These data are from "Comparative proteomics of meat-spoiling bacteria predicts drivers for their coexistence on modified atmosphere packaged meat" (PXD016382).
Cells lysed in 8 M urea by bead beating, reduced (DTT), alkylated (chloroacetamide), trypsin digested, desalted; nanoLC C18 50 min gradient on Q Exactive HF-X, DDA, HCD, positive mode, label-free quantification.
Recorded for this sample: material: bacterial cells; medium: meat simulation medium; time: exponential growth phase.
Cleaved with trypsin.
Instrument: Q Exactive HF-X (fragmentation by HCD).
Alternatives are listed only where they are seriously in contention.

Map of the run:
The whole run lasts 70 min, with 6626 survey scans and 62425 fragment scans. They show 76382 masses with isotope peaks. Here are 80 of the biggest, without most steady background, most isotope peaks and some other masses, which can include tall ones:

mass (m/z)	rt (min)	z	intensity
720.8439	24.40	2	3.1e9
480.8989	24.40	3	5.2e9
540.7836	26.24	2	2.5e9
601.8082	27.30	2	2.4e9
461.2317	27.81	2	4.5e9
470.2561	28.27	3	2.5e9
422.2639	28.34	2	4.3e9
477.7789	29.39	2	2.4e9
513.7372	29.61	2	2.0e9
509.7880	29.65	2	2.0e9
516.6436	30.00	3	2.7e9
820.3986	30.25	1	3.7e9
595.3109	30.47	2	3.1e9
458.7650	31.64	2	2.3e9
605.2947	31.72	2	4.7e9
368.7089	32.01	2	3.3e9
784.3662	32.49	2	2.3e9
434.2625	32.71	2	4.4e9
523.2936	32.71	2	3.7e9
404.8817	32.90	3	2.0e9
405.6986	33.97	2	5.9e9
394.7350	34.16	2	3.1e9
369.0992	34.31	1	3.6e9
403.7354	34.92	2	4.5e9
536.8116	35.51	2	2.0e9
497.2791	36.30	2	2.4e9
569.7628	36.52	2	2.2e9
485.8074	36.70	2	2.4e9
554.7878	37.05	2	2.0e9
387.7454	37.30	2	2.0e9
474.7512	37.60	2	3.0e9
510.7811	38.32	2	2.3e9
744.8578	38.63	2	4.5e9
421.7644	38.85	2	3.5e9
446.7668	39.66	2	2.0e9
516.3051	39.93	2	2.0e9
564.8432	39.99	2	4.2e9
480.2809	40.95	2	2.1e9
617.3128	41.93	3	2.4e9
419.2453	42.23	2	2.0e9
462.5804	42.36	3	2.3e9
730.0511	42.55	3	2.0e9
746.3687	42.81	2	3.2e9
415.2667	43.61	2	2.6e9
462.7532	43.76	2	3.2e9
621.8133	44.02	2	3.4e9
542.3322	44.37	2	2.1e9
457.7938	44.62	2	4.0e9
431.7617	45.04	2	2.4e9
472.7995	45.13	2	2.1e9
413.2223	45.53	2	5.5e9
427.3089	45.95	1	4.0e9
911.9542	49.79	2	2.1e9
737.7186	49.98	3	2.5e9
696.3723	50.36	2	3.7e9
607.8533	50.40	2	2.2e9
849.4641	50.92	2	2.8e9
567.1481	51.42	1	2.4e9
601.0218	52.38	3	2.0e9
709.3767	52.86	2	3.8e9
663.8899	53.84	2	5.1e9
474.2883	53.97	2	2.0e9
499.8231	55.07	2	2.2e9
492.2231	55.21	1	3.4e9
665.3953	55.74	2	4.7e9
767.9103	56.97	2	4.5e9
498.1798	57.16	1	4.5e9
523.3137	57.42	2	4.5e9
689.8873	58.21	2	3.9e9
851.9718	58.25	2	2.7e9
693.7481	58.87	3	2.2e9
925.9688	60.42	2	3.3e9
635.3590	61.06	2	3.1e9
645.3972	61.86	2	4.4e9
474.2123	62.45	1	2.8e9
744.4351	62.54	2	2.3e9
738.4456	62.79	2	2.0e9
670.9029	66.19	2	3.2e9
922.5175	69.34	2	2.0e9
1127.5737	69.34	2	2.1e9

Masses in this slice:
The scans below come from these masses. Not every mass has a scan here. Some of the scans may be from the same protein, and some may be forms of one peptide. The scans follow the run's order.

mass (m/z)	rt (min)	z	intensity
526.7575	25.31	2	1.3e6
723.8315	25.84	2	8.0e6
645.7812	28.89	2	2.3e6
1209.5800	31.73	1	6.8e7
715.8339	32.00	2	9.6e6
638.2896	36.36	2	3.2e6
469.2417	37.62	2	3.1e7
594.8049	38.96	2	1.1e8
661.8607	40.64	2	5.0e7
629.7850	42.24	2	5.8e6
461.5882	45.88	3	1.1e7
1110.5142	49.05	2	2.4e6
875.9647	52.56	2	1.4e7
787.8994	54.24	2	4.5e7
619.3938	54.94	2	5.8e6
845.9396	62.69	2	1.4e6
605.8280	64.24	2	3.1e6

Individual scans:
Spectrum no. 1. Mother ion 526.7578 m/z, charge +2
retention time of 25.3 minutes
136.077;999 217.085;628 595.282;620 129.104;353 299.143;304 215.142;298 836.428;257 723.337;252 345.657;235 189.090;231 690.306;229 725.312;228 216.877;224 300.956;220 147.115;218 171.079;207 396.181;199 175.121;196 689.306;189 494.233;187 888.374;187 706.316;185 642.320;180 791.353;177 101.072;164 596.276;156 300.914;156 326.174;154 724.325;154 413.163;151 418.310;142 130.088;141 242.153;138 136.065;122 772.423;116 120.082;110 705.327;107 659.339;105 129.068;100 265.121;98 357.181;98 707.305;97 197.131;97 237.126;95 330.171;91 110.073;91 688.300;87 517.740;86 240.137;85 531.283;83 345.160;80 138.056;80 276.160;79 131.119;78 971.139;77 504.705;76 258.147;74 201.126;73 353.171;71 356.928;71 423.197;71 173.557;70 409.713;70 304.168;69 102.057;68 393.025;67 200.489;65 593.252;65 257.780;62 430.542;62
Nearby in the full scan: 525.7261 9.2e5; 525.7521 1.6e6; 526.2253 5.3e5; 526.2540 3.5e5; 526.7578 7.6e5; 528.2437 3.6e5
Top hit: TDLQTAM[Oxidation]EK (confidence 99%)
Assignments:
  147.115 y1+
  276.160 y2+
  423.197 y3+
  494.233 y4+
  595.282 y5+
  723.337 y6+
  836.428 y7+
  217.085 b2+
  330.171 b3+
  129.104 y1-H2O+
  130.088 y1-NH3+
  258.147 y2-H2O+
  531.283 y5-CH4SO+
  705.327 y6-H2O+
  706.316 y6-NH3+
  353.171 y6-H2O++
  409.713 y7-H2O++
  189.090 a2+
  357.181 DLQ internal
  101.072 immonium Q
  102.057 immonium E

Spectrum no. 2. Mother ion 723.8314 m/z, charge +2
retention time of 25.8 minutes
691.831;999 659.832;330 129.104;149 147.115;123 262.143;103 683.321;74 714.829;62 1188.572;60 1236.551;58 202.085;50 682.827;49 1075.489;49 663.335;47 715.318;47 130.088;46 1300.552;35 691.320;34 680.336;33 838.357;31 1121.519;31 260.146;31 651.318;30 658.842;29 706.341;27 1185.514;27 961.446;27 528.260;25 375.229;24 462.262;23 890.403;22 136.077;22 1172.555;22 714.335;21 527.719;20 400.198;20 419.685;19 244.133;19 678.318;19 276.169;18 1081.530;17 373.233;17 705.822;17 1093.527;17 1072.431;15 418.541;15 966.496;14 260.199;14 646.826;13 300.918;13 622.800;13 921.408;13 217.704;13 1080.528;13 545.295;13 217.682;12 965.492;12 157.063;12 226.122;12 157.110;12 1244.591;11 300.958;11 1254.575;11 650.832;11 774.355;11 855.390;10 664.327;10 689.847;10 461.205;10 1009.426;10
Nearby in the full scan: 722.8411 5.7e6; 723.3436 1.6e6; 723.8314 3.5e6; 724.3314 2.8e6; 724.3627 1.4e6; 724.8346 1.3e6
Top hit: RNEQYM[Oxidation]M[Oxidation]SLDK (confidence 99%)
Assignments:
  147.115 y1+
  262.143 y2+
  375.229 y3+
  462.262 y4+
  400.198 b3+
  528.260 b4+
  691.320 b5+
  838.357 b6+
  419.685 b6++
  1072.431 b8+
  1185.514 b9+
  1300.552 b10+
  129.104 y1-H2O+
  130.088 y1-NH3+
  244.133 y2-H2O+
  527.719 b8-H2O++
  1121.519 b9-CH4SO+
  1236.551 b10-CH4SO+
  691.831 parent-CH4SO++
  714.829 parent-H2O++
  715.318 parent-NH3++
  136.077 immonium Y
Probably mixed in: MKLNANNEQETR/2 at m/z 724.36, with b2+ 260.146, y2+ 276.169, b3+ 373.233, y7+ 890.403, y8+ 961.446, y9+ 1075.489, b10+ 1172.555, y10+ 1188.572

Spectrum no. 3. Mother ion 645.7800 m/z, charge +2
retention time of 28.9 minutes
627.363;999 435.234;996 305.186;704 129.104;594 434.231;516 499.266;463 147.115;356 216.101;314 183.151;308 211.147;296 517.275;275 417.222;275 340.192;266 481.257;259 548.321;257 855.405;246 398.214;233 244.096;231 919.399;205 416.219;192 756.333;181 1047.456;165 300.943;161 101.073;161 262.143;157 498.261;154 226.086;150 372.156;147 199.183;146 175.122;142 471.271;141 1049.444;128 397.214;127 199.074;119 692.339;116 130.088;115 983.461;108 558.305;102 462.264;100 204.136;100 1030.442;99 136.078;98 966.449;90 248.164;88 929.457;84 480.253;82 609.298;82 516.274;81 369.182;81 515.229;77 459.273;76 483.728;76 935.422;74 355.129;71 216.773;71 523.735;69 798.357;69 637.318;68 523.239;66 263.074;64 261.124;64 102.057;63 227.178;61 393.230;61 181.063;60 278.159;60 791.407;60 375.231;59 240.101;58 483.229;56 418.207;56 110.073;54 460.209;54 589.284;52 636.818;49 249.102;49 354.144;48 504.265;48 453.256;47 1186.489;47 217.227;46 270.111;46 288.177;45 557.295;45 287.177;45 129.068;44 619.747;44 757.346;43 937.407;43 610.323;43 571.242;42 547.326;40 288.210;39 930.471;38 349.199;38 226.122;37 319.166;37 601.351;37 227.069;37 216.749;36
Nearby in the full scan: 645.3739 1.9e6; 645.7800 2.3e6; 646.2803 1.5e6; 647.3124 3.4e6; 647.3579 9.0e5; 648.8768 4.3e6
Against scan 2, this peptide measures about 156.10 Da lighter. The peaks in common include that scan's y1+, y2+, y3+ and y4+. Moved by the same mass: that scan's b3+ to 244.096 (b2+ here), b4+ to 372.156 (b3+ here).
Top hit: NEQYM[Oxidation]M[Oxidation]SLDK (confidence 99%)
Assignments:
  147.115 y1+
  262.143 y2+
  375.231 y3+
  462.264 y4+
  609.298 y5+
  756.333 y6+
  919.399 y7+
  460.209 y7++
  1047.456 y8+
  244.096 b2+
  372.156 b3+
  129.104 y1-H2O+
  130.088 y1-NH3+
  692.339 y6-CH4SO+
  855.405 y7-CH4SO+
  983.461 y8-CH4SO+
  1030.442 y8-NH3+
  515.229 y8-H2O++
  226.086 b2-H2O+
  227.069 b2-NH3+
  354.144 b3-H2O+
  355.129 b3-NH3+
  216.101 a2+
  101.073 immonium Q
  102.057 immonium E
  136.078 immonium Y

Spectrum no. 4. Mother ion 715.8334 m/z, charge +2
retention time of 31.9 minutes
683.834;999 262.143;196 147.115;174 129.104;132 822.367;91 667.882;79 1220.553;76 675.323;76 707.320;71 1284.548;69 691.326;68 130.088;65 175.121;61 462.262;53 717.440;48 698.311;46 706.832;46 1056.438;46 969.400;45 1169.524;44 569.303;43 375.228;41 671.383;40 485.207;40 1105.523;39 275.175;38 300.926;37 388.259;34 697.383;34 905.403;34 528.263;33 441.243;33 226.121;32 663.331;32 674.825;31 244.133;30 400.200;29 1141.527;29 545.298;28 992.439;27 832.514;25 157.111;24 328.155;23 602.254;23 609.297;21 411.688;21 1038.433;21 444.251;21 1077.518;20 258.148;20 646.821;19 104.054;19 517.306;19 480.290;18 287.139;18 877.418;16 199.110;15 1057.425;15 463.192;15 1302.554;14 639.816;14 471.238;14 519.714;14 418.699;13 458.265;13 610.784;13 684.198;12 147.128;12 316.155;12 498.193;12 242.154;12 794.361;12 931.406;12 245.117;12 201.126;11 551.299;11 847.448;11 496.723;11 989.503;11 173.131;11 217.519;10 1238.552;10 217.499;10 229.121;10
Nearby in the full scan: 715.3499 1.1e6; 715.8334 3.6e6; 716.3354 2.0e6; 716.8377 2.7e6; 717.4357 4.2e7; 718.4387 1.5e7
Relative to scan 2, this peptide measures about 16.00 Da lighter. Recurring here: scan 2's b3+, b4+, b5+, y1+, y2+, y3+ and y4+. Shifted by that mass, divided by the ion's charge: that scan's b6+ to 822.367, b6++ to 411.688, b8+ to 1056.438, b9+ to 1169.524, b10+ to 1284.548.
Top hit: RNEQYMM[Oxidation]SLDK (confidence 99%)
Assignments:
  147.115 y1+
  262.143 y2+
  375.228 y3+
  462.262 y4+
  609.297 y5+
  400.200 b3+
  528.263 b4+
  691.326 b5+
  822.367 b6+
  411.688 b6++
  969.400 b7+
  485.207 b7++
  1056.438 b8+
  1169.524 b9+
  1284.548 b10+
  129.104 y1-H2O+
  130.088 y1-NH3+
  244.133 y2-H2O+
  245.117 y2-NH3+
  444.251 y4-H2O+
  545.298 y5-CH4SO+
  905.403 b7-CH4SO+
  992.439 b8-CH4SO+
  1038.433 b8-H2O+
  519.714 b8-H2O++
  1105.523 b9-CH4SO+
  1220.553 b10-CH4SO+
  663.331 a5+
  1141.527 a9+
  683.834 parent-CH4SO++
  706.832 parent-H2O++
  707.320 parent-NH3++
  316.155 SLD internal
  463.192 M[Oxidation]SLD internal
  104.054 immonium M

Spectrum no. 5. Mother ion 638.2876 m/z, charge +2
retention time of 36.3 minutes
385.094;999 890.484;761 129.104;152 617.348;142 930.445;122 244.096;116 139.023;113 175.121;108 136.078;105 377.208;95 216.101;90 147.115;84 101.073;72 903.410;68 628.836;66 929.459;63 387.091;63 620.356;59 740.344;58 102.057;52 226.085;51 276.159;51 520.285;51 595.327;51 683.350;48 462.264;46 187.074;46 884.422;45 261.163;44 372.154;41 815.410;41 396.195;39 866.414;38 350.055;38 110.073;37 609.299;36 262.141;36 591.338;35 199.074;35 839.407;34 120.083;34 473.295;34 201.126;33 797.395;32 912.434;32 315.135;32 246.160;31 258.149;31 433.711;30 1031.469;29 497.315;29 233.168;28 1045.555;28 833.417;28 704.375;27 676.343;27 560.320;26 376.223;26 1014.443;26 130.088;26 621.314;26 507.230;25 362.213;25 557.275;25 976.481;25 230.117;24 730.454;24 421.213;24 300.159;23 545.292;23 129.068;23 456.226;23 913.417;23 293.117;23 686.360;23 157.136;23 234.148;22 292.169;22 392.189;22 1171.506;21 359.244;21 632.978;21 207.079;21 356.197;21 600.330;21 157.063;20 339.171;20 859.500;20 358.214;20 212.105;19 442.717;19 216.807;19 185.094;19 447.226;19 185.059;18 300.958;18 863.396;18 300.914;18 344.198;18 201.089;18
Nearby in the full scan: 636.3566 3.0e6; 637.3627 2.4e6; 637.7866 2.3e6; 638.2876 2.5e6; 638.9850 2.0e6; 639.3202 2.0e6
Top hit: NEQYMM[Oxidation]SLDK selected as M+1 (confidence 85%); else NEQYM[Oxidation]MSLDK selected as M+1 (confidence 5%)
The fragments leave the site open.
Assignments (top candidate):
  147.115 y1+
  262.141 y2+
  462.264 y4+
  609.299 y5+
  740.344 y6+
  903.410 y7+
  1031.469 y8+
  244.096 b2+
  372.154 b3+
  129.104 y1-H2O+
  130.088 y1-NH3+
  676.343 y6-CH4SO+
  839.407 y7-CH4SO+
  1014.443 y8-NH3+
  507.230 y8-H2O++
  226.085 b2-H2O+
  216.101 a2+
  101.073 immonium Q
  102.057 immonium E
  136.078 immonium Y

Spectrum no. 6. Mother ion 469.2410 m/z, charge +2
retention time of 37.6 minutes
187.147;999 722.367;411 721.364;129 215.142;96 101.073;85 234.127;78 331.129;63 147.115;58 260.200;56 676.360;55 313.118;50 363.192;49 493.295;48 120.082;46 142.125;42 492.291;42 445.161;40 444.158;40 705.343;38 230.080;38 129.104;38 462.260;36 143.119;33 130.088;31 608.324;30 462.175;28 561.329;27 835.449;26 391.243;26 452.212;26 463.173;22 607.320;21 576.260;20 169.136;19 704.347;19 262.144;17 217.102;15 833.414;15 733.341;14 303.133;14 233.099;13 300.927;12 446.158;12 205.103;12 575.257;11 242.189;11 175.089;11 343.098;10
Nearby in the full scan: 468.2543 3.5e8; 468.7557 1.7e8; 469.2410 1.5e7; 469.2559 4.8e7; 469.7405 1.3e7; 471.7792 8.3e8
Top hit: NFDVVTDK (confidence 90%)
Assignments:
  147.115 y1+
  262.144 y2+
  363.192 y3+
  462.260 y4+
  561.329 y5+
  676.360 y6+
  129.104 y1-H2O+
  130.088 y1-NH3+
  234.127 a2+
  120.082 immonium F
Probably mixed in: TINDTMLK/2 at m/z 468.25, with b2+ 215.142, y2+ 260.200, y3+ 391.243, y4+ 492.291, y5+ 607.320, y6+ 721.364

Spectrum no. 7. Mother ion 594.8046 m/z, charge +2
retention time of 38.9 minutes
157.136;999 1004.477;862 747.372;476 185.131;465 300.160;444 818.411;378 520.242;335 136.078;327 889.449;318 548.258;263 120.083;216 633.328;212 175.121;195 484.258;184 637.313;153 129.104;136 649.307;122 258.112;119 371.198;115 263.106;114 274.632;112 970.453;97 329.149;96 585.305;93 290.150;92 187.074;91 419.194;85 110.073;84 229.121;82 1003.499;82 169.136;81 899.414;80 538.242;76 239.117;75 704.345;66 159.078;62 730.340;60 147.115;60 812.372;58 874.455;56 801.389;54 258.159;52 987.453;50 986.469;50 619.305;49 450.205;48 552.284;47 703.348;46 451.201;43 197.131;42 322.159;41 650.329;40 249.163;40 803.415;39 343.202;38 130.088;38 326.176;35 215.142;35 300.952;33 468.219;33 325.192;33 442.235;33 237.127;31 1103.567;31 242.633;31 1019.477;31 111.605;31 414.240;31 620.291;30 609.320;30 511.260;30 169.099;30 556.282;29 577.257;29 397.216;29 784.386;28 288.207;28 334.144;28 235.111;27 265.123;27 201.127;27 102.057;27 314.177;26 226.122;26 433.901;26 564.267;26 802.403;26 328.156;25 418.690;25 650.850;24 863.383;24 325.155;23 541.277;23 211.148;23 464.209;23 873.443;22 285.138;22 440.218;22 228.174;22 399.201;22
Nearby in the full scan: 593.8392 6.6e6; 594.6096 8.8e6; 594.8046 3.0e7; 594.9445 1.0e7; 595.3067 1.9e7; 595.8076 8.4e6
Top hit: ALDAANLTEDR (confidence 99%)
Assignments:
  175.121 y1+
  290.150 y2+
  419.194 y3+
  520.242 y4+
  633.328 y5+
  747.372 y6+
  818.411 y7+
  889.449 y8+
  1004.477 y9+
  185.131 b2+
  300.160 b3+
  371.198 b4+
  442.235 b5+
  556.282 b6+
  730.340 y6-NH3+
  801.389 y7-NH3+
  986.469 y9-H2O+
  987.453 y9-NH3+
  157.136 a2+
  343.202 a4+
  414.240 a5+
  159.078 DA-CO internal
  187.074 DA internal
  197.131 LT-H2O internal
  201.127 LD-CO internal
  215.142 LT internal
  229.121 LD internal
  258.112 DAA internal
  102.057 immonium E
Probably mixed in: THNQGVFDAYTPEM[Oxidation]R/3 at m/z 594.61, with b2+ 239.117, y2+ 322.159, y3+ 451.201, b5+ 538.242, y4+ 548.258, b6+ 637.313, y5+ 649.307, b7+ 784.386, y6+ 812.372, b8+ 899.414, b9+ 970.453

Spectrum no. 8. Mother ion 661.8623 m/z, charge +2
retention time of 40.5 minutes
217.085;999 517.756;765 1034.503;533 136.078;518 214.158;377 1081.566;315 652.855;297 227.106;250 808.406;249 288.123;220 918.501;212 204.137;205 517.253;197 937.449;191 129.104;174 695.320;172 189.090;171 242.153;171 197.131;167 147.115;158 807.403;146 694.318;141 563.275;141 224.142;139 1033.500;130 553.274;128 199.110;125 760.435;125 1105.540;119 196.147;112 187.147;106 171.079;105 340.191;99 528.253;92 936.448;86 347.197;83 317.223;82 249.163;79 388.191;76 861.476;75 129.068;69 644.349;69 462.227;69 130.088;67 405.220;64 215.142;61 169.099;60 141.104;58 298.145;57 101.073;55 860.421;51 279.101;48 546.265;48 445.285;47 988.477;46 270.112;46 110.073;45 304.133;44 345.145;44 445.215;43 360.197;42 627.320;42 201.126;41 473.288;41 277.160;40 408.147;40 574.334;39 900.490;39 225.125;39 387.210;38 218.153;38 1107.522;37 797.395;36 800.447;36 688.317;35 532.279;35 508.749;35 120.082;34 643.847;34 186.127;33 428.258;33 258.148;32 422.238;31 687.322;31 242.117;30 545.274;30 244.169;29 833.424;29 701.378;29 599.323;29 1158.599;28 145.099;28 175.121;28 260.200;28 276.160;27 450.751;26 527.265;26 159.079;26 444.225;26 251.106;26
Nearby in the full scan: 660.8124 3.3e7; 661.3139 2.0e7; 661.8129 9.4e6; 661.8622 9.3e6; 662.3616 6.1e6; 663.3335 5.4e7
Top hit: QLYGTVSEQIGK (confidence 99%)
Assignments:
  147.115 y1+
  204.137 y2+
  317.223 y3+
  445.285 y4+
  574.334 y5+
  760.435 y7+
  861.476 y8+
  918.501 y9+
  1081.566 y10+
  242.153 b2+
  405.220 b3+
  129.104 y1-H2O+
  130.088 y1-NH3+
  186.127 y2-H2O+
  428.258 y4-NH3+
  422.238 y8-H2O++
  900.490 y9-H2O+
  450.751 y9-H2O++
  532.279 y10-H2O++
  224.142 b2-H2O+
  225.125 b2-NH3+
  387.210 b3-H2O+
  388.191 b3-NH3+
  444.225 b4-H2O+
  445.215 b4-NH3+
  545.274 b5-H2O+
  546.265 b5-NH3+
  644.349 b6-H2O+
  860.421 b8-H2O+
  988.477 b9-H2O+
  1158.599 b11-H2O+
  101.073 a1+
  214.158 a2+
  652.855 parent-H2O++
  258.148 GTV internal
  345.145 SEQ internal
  136.078 immonium Y
Probably mixed in: TDAPELMTDAEK/2 at m/z 660.81, with b2+ 217.085, y2+ 276.160, b3+ 288.123, y3+ 347.197, y4+ 462.227, y5+ 563.275, y6+ 694.318, y7+ 807.403, y8+ 936.448, y9+ 1033.500

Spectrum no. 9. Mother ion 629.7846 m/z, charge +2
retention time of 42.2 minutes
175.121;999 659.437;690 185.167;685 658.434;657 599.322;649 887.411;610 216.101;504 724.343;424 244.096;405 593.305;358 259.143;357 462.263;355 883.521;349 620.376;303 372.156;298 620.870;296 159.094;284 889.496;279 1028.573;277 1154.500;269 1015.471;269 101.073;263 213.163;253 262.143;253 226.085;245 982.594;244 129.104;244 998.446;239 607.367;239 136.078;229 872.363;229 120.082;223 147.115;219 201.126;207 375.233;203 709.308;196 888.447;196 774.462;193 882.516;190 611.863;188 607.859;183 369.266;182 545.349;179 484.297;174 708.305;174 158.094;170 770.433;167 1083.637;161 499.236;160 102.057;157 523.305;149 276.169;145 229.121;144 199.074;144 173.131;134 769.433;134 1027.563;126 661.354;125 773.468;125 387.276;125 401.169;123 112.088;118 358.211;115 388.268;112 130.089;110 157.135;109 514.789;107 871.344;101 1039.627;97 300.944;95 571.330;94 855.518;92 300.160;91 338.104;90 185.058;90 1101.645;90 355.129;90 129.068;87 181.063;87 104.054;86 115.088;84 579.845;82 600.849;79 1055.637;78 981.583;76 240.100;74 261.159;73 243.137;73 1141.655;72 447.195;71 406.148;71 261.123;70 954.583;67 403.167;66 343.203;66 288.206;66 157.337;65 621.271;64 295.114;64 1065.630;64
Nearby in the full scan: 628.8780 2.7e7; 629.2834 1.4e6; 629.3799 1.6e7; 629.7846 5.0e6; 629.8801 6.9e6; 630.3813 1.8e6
Compared with scan 3, the neutral mass is about 31.99 Da lighter. Recurring here: that scan's b2+, b3+, y1+, y2+, y3+ and y4+. Shifted by that mass: that scan's y6+ to 724.343, y7+ to 887.411, y8+ to 1015.471.
Top hit: NEQYMMSLDK (confidence 99%)
Assignments:
  147.115 y1+
  262.143 y2+
  375.233 y3+
  462.263 y4+
  593.305 y5+
  724.343 y6+
  887.411 y7+
  1015.471 y8+
  244.096 b2+
  372.156 b3+
  129.104 y1-H2O+
  130.089 y1-NH3+
  998.446 y8-NH3+
  499.236 y8-H2O++
  226.085 b2-H2O+
  355.129 b3-NH3+
  216.101 a2+
  621.271 parent-NH3++
  447.195 MSLD internal
  101.073 immonium Q
  102.057 immonium E
  104.054 immonium M
  136.078 immonium Y
Probably mixed in: VLRDDLGIVTR/2 at m/z 628.88, with y1+ 175.121, b2+ 213.163, y2+ 276.169, b3+ 369.266, b4+ 484.297, y5+ 545.349, b5+ 599.322, y6+ 658.434, b7+ 769.433, b8+ 882.516, b9+ 981.583

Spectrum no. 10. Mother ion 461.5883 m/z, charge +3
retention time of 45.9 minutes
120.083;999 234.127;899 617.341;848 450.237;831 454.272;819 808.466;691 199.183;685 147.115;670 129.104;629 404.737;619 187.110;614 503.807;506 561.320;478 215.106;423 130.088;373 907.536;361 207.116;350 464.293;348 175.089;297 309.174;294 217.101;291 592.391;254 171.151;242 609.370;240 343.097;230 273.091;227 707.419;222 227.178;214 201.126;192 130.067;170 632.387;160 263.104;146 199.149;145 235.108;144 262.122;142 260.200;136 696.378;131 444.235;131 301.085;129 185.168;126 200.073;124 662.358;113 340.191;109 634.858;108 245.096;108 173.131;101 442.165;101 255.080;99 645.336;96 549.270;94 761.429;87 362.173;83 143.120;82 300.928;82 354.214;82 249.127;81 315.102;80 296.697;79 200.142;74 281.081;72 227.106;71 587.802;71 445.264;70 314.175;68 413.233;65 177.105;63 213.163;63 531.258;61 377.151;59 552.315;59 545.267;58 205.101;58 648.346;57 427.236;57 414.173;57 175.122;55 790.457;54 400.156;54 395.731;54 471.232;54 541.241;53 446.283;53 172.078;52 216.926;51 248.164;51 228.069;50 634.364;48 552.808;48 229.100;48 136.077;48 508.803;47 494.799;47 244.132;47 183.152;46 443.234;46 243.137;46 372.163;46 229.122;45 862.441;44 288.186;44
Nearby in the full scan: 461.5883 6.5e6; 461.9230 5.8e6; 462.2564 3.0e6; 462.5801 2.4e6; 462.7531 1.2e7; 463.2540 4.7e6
Against scan 6, the neutral mass is about 445.28 Da heavier. The peaks in common include scan 6's y1+. Shifted by that mass: that scan's y2+ to 707.419 (y6+ here), y3+ to 808.466 (y7+ here), y4+ to 907.536 (y8+ here).
Top hit: NFDVVTDKGFIK (confidence 99%)
Assignments:
  147.115 y1+
  260.200 y2+
  464.293 y4+
  592.391 y5+
  296.697 y5++
  707.419 y6+
  354.214 y6++
  808.466 y7+
  404.737 y7++
  907.536 y8+
  454.272 y8++
  503.807 y9++
  561.320 y10++
  634.858 y11++
  262.122 b2+
  377.151 b3+
  129.104 y1-H2O+
  130.088 y1-NH3+
  446.283 y4-H2O+
  288.186 y5-NH3++
  790.457 y7-H2O+
  395.731 y7-H2O++
  445.264 y8-H2O++
  494.799 y9-H2O++
  552.315 y10-H2O++
  552.808 y10-NH3++
  245.096 b2-NH3+
  234.127 a2+
  173.131 VT-CO internal
  177.105 GF-CO internal
  187.110 DV-CO internal
  201.126 VT internal
  205.101 GF internal
  215.106 DV internal
  244.132 DK internal
  263.104 FD internal
  314.175 DVV internal
  362.173 FDV internal
  120.083 immonium F

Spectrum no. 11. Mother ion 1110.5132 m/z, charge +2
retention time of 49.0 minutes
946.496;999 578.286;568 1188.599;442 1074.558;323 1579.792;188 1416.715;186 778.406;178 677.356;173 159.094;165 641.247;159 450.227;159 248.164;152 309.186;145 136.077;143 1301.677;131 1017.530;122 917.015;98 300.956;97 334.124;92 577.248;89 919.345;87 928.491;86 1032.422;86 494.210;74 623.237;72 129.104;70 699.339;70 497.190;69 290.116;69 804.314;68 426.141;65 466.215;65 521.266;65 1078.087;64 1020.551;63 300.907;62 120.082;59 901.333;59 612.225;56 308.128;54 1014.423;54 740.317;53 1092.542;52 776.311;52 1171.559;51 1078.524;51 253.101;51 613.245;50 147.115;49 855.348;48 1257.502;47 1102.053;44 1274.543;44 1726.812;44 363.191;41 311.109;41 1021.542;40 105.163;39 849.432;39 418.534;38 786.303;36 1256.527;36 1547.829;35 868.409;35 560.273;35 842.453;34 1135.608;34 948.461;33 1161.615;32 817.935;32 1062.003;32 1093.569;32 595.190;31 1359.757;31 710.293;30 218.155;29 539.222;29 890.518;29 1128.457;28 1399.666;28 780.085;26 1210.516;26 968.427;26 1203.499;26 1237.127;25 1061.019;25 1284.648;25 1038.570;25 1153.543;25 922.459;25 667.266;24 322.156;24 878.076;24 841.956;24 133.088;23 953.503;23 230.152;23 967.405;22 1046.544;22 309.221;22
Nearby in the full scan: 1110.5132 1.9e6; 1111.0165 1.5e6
Top hit: GSYWM[Oxidation]YDINGAPATVGASDTK (confidence 99%)
Assignments:
  147.115 y1+
  248.164 y2+
  363.191 y3+
  450.227 y4+
  521.266 y5+
  578.286 y6+
  677.356 y7+
  778.406 y8+
  946.496 y10+
  1017.530 y11+
  1074.558 y12+
  1188.599 y13+
  1301.677 y14+
  1416.715 y15+
  1579.792 y16+
  1726.812 y17+
  308.128 b3+
  494.210 b4+
  641.247 b5+
  804.314 b6+
  919.345 b7+
  1032.422 b8+
  1203.499 b10+
  1274.543 b11+
  129.104 y1-H2O+
  230.152 y2-H2O+
  560.273 y6-H2O+
  928.491 y10-H2O+
  1284.648 y14-NH3+
  290.116 b3-H2O+
  577.248 b5-CH4SO+
  623.237 b5-H2O+
  740.317 b6-CH4SO+
  786.303 b6-H2O+
  855.348 b7-CH4SO+
  901.333 b7-H2O+
  968.427 b8-CH4SO+
  1014.423 b8-H2O+
  1128.457 b9-H2O+
  1256.527 b11-H2O+
  1257.502 b11-NH3+
  466.215 a4+
  311.109 M[Oxidation]Y internal
  334.124 WM[Oxidation] internal
  426.141 M[Oxidation]YD internal
  497.190 YWM[Oxidation] internal
  539.222 M[Oxidation]YDI internal
  136.077 immonium Y
  159.094 immonium W

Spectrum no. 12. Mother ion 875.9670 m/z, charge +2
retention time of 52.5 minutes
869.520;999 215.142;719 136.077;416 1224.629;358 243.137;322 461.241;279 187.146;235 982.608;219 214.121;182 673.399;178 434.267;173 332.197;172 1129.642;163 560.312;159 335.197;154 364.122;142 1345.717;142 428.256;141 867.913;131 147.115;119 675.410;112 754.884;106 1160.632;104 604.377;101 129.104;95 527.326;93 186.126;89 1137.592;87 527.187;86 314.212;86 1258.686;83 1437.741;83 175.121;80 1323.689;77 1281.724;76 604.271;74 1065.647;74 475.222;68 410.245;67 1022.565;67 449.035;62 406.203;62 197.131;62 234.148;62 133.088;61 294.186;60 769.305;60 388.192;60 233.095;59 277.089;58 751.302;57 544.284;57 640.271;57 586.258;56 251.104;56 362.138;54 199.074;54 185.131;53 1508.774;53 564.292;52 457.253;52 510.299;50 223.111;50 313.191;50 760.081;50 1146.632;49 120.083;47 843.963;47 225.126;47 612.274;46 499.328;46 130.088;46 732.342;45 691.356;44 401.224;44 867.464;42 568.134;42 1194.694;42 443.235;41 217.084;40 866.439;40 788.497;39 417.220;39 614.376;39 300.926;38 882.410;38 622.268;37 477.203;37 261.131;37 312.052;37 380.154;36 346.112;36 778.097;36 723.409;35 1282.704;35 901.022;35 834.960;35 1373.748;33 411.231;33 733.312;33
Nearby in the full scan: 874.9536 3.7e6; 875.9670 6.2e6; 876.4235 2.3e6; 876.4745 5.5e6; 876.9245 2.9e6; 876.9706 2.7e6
Top hit: EIYSEM[Oxidation]LPVLVEGQK (confidence 90%)
Assignments:
  147.115 y1+
  332.197 y3+
  461.241 y4+
  560.312 y5+
  673.399 y6+
  869.520 y8+
  982.608 y9+
  1129.642 y10+
  1258.686 y11+
  1345.717 y12+
  1508.774 y13+
  243.137 b2+
  406.203 b3+
  769.305 b6+
  882.410 b7+
  129.104 y1-H2O+
  130.088 y1-NH3+
  443.235 y4-H2O+
  1065.647 y10-CH4SO+
  1194.694 y11-CH4SO+
  1281.724 y12-CH4SO+
  225.126 b2-H2O+
  388.192 b3-H2O+
  475.222 b4-H2O+
  604.271 b5-H2O+
  751.302 b6-H2O+
  215.142 a2+
  843.963 parent-CH4SO++
  197.131 PV internal
  199.074 SE-H2O internal
  217.084 SE internal
  223.111 YS-CO internal
  233.095 YS-H2O internal
  251.104 YS internal
  261.131 M[Oxidation]L internal
  277.089 EM[Oxidation] internal
  346.112 SEM[Oxidation]-H2O internal
  364.122 SEM[Oxidation] internal
  457.253 M[Oxidation]LPV internal
  527.187 YSEM[Oxidation] internal
  136.077 immonium Y

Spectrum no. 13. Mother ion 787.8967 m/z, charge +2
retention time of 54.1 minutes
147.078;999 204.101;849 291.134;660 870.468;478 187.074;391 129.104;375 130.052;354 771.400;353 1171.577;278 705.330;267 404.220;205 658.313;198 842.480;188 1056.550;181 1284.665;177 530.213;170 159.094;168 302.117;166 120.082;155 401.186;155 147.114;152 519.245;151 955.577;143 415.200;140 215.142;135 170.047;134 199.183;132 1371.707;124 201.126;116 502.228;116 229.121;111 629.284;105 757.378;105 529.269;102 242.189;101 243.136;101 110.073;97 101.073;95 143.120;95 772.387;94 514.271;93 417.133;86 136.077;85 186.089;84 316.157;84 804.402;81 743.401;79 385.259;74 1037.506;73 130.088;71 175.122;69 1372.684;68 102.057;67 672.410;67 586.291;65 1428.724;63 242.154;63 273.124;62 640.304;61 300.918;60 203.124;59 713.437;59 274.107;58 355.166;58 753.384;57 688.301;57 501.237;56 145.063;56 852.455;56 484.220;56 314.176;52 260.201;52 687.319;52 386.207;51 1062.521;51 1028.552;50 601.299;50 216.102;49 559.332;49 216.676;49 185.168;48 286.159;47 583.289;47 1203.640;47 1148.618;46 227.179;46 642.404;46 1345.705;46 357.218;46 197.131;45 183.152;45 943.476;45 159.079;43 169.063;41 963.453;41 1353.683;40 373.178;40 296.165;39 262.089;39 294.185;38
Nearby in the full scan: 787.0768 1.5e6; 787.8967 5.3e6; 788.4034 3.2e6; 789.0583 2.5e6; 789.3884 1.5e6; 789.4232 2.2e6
Top hit: LKDGDEIVWDLSGQ (confidence 98%)
Assignments:
  147.078 y1+
  204.101 y2+
  291.134 y3+
  404.220 y4+
  519.245 y5+
  705.330 y6+
  804.402 y7+
  242.189 b2+
  357.218 b3+
  529.269 b5+
  658.313 b6+
  771.400 b7+
  870.468 b8+
  1056.550 b9+
  1171.577 b10+
  586.291 b10++
  1284.665 b11+
  1371.707 b12+
  1428.724 b13+
  130.052 y1-NH3+
  186.089 y2-H2O+
  187.074 y2-NH3+
  273.124 y3-H2O+
  274.107 y3-NH3+
  386.207 y4-H2O+
  501.237 y5-H2O+
  687.319 y6-H2O+
  688.301 y6-NH3+
  640.304 b6-H2O+
  753.384 b7-H2O+
  852.455 b8-H2O+
  1353.683 b12-H2O+
  743.401 a7+
  1028.552 a9+
  145.063 SG internal
  201.126 LS internal
  215.142 EI-CO internal
  229.121 DL internal
  243.136 EI internal
  286.159 VW internal
  302.117 WD internal
  316.157 DLS internal
  373.178 DLSG internal
  401.186 VWD internal
  417.133 DGDE internal
  514.271 IVWD internal
  101.073 immonium Q
  102.057 immonium E
  159.094 immonium W

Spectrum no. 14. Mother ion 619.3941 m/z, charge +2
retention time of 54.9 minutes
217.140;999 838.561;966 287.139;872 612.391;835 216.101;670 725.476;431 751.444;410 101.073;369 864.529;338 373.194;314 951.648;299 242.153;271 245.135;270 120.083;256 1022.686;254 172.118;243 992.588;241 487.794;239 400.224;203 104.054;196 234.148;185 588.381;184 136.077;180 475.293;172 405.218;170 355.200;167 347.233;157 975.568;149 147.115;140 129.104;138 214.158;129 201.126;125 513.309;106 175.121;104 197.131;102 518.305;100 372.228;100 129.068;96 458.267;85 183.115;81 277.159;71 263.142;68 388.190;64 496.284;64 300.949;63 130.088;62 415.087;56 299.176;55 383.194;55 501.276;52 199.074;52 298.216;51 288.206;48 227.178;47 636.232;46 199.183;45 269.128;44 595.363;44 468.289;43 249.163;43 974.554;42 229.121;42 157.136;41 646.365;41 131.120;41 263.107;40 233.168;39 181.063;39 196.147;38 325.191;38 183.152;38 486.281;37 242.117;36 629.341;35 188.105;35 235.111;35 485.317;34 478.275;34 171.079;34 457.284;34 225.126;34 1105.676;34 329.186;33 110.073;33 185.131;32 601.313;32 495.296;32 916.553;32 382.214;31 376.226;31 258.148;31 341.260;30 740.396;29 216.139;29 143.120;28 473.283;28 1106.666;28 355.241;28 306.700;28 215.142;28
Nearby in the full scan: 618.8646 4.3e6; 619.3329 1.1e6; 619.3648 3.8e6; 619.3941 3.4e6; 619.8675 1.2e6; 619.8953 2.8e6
Top hit: TNAILLPQVIR (confidence 75%); else anything else (confidence 25%)
Assignments:
  175.121 y1+
  288.206 y2+
  612.391 y5+
  306.700 y5++
  725.476 y6+
  838.561 y7+
  951.648 y8+
  1022.686 y9+
  216.101 b2+
  287.139 b3+
  400.224 b4+
  513.309 b5+
  595.363 y5-NH3+
  199.074 b2-NH3+
  269.128 b3-H2O+
  382.214 b4-H2O+
  383.194 b4-NH3+
  495.296 b5-H2O+
  496.284 b5-NH3+
  188.105 a2+
  372.228 a4+
  485.317 a5+
  298.216 AIL internal
  299.176 NAI internal
  325.191 PQV internal
  101.073 immonium Q

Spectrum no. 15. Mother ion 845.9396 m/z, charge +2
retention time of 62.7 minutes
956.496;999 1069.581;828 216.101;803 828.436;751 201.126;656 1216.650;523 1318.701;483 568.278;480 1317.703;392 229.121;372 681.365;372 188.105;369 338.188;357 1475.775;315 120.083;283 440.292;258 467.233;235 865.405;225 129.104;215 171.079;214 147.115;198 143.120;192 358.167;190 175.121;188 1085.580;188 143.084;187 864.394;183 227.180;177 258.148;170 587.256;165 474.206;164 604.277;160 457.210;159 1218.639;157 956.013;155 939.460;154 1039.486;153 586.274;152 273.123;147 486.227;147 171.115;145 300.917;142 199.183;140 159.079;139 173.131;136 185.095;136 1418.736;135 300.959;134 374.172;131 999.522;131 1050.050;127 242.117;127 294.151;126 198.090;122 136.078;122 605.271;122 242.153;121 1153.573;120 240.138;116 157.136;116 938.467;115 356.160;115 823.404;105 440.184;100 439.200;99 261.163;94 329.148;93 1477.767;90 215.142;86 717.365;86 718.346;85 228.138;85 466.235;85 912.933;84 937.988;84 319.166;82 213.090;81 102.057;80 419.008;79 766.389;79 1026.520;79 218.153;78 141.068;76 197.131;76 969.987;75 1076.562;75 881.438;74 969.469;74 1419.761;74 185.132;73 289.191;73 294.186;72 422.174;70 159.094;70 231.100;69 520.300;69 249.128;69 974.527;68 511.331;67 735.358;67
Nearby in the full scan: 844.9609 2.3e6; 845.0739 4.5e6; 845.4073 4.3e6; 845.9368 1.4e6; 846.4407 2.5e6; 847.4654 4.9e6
Top hit: NTGTTFIQFLTEYR (confidence 99%)
Assignments:
  175.121 y1+
  338.188 y2+
  467.233 y3+
  568.278 y4+
  681.365 y5+
  828.436 y6+
  956.496 y7+
  1069.581 y8+
  1216.650 y9+
  1317.703 y10+
  1475.775 y12+
  216.101 b2+
  273.123 b3+
  374.172 b4+
  198.090 b2-H2O+
  356.160 b4-H2O+
  457.210 b5-H2O+
  604.277 b6-H2O+
  717.365 b7-H2O+
  718.346 b7-NH3+
  188.105 a2+
  141.068 TG-H2O internal
  159.079 TG internal
  197.131 LT-H2O internal
  215.142 LT internal
  242.153 IQ internal
  249.128 TF internal
  261.163 FI internal
  102.057 immonium E
  120.083 immonium F
  136.078 immonium Y
  1318.701 y10+ isotope
Probably mixed in: ETPPIFKEEVVLLTDGSNVFDGK/3 at m/z 845.45, with y1+ 147.115, b2+ 231.100, y3+ 319.166, y4+ 466.235, y8+ 823.404, y10+ 1039.486

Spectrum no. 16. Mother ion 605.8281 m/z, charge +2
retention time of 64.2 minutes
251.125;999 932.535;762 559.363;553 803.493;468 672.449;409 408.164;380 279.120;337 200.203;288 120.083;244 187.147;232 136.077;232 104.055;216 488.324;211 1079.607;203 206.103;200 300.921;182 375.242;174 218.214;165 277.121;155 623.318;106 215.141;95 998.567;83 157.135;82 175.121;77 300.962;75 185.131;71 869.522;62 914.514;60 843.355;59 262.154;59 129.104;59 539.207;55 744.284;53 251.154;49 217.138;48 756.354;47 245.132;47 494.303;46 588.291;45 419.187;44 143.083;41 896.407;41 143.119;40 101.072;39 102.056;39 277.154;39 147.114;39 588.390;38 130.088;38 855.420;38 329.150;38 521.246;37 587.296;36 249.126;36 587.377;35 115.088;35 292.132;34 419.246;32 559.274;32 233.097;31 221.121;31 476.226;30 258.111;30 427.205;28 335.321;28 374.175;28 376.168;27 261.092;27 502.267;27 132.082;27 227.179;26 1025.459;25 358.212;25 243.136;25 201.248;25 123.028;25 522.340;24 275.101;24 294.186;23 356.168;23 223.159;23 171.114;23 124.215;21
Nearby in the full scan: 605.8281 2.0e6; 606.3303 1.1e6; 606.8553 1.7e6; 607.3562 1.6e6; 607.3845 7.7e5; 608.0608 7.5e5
Top hit: MFEMLAILSR (confidence 99%)
Assignments:
  175.121 y1+
  262.154 y2+
  375.242 y3+
  488.324 y4+
  559.363 y5+
  672.449 y6+
  803.493 y7+
  932.535 y8+
  1079.607 y9+
  279.120 b2+
  408.164 b3+
  539.207 b4+
  358.212 y3-NH3+
  251.125 a2+
  157.135 LA-CO internal
  185.131 LA internal
  227.179 IL internal
  233.097 EM-CO internal
  249.126 FE-CO internal
  261.092 EM internal
  277.121 FE internal
  521.246 FEML internal
  102.056 immonium E
  104.055 immonium M
  120.083 immonium F

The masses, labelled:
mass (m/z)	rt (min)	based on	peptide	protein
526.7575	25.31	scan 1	TDLQTAM[Oxidation]EK	DUF4430 domain-containing protein (A0AAW9JWC7)
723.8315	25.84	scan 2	RNEQYM[Oxidation]M[Oxidation]SLDK	DUF1129 family protein (A0AAW9K756)
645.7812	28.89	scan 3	NEQYM[Oxidation]M[Oxidation]SLDK	DUF1129 family protein (A0AAW9K756)
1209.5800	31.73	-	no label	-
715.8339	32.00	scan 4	RNEQYMM[Oxidation]SLDK	DUF1129 family protein (A0AAW9K756)
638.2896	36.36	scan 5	NEQYMM[Oxidation]SLDK selected as M+1 (site uncertain)	DUF1129 family protein (A0AAW9K756)
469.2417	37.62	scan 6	NFDVVTDK	DUF4430 domain-containing protein (A0AAW9JWC7)
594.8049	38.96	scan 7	ALDAANLTEDR	DUF1129 family protein (A0AAW9K756)
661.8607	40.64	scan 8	QLYGTVSEQIGK	DUF1129 family protein (A0AAW9K756)
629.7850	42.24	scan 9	NEQYMMSLDK	DUF1129 family protein (A0AAW9K756)
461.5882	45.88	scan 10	NFDVVTDKGFIK	DUF4430 domain-containing protein (A0AAW9JWC7)
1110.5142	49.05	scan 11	GSYWM[Oxidation]YDINGAPATVGASDTK	DUF4430 domain-containing protein (A0AAW9JWC7)
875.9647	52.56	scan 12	EIYSEM[Oxidation]LPVLVEGQK	DUF1129 family protein (A0AAW9K756)
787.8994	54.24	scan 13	LKDGDEIVWDLSGQ	DUF4430 domain-containing protein (A0AAW9JWC7)
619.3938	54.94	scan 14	TNAILLPQVIR (uncertain)	-
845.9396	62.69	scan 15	NTGTTFIQFLTEYR	AraC family transcriptional regulator (A0AAW9JV71)
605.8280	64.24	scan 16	MFEMLAILSR	AraC family transcriptional regulator (A0AAW9JV71)

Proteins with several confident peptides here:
- Scans 1, 6, 10, 11 and 13: 5 peptides of DUF4430 domain-containing protein (RAK27_03990, A0AAW9JWC7). These scans cover residues 62-82 and 98-132 of its 132 residues.
- Scans 2, 3, 4, 5, 7, 8, 9 and 12: 5 peptides of DUF1129 family protein (RAK27_13035, A0AAW9K756). These scans cover residues 23-44, 47-61 and 68-79 of its 228 residues.
- Scans 15 and 16: 2 peptides of AraC family transcriptional regulator (RAK27_01735, A0AAW9JV71). These scans cover residues 151-160 and 226-239 of its 292 residues.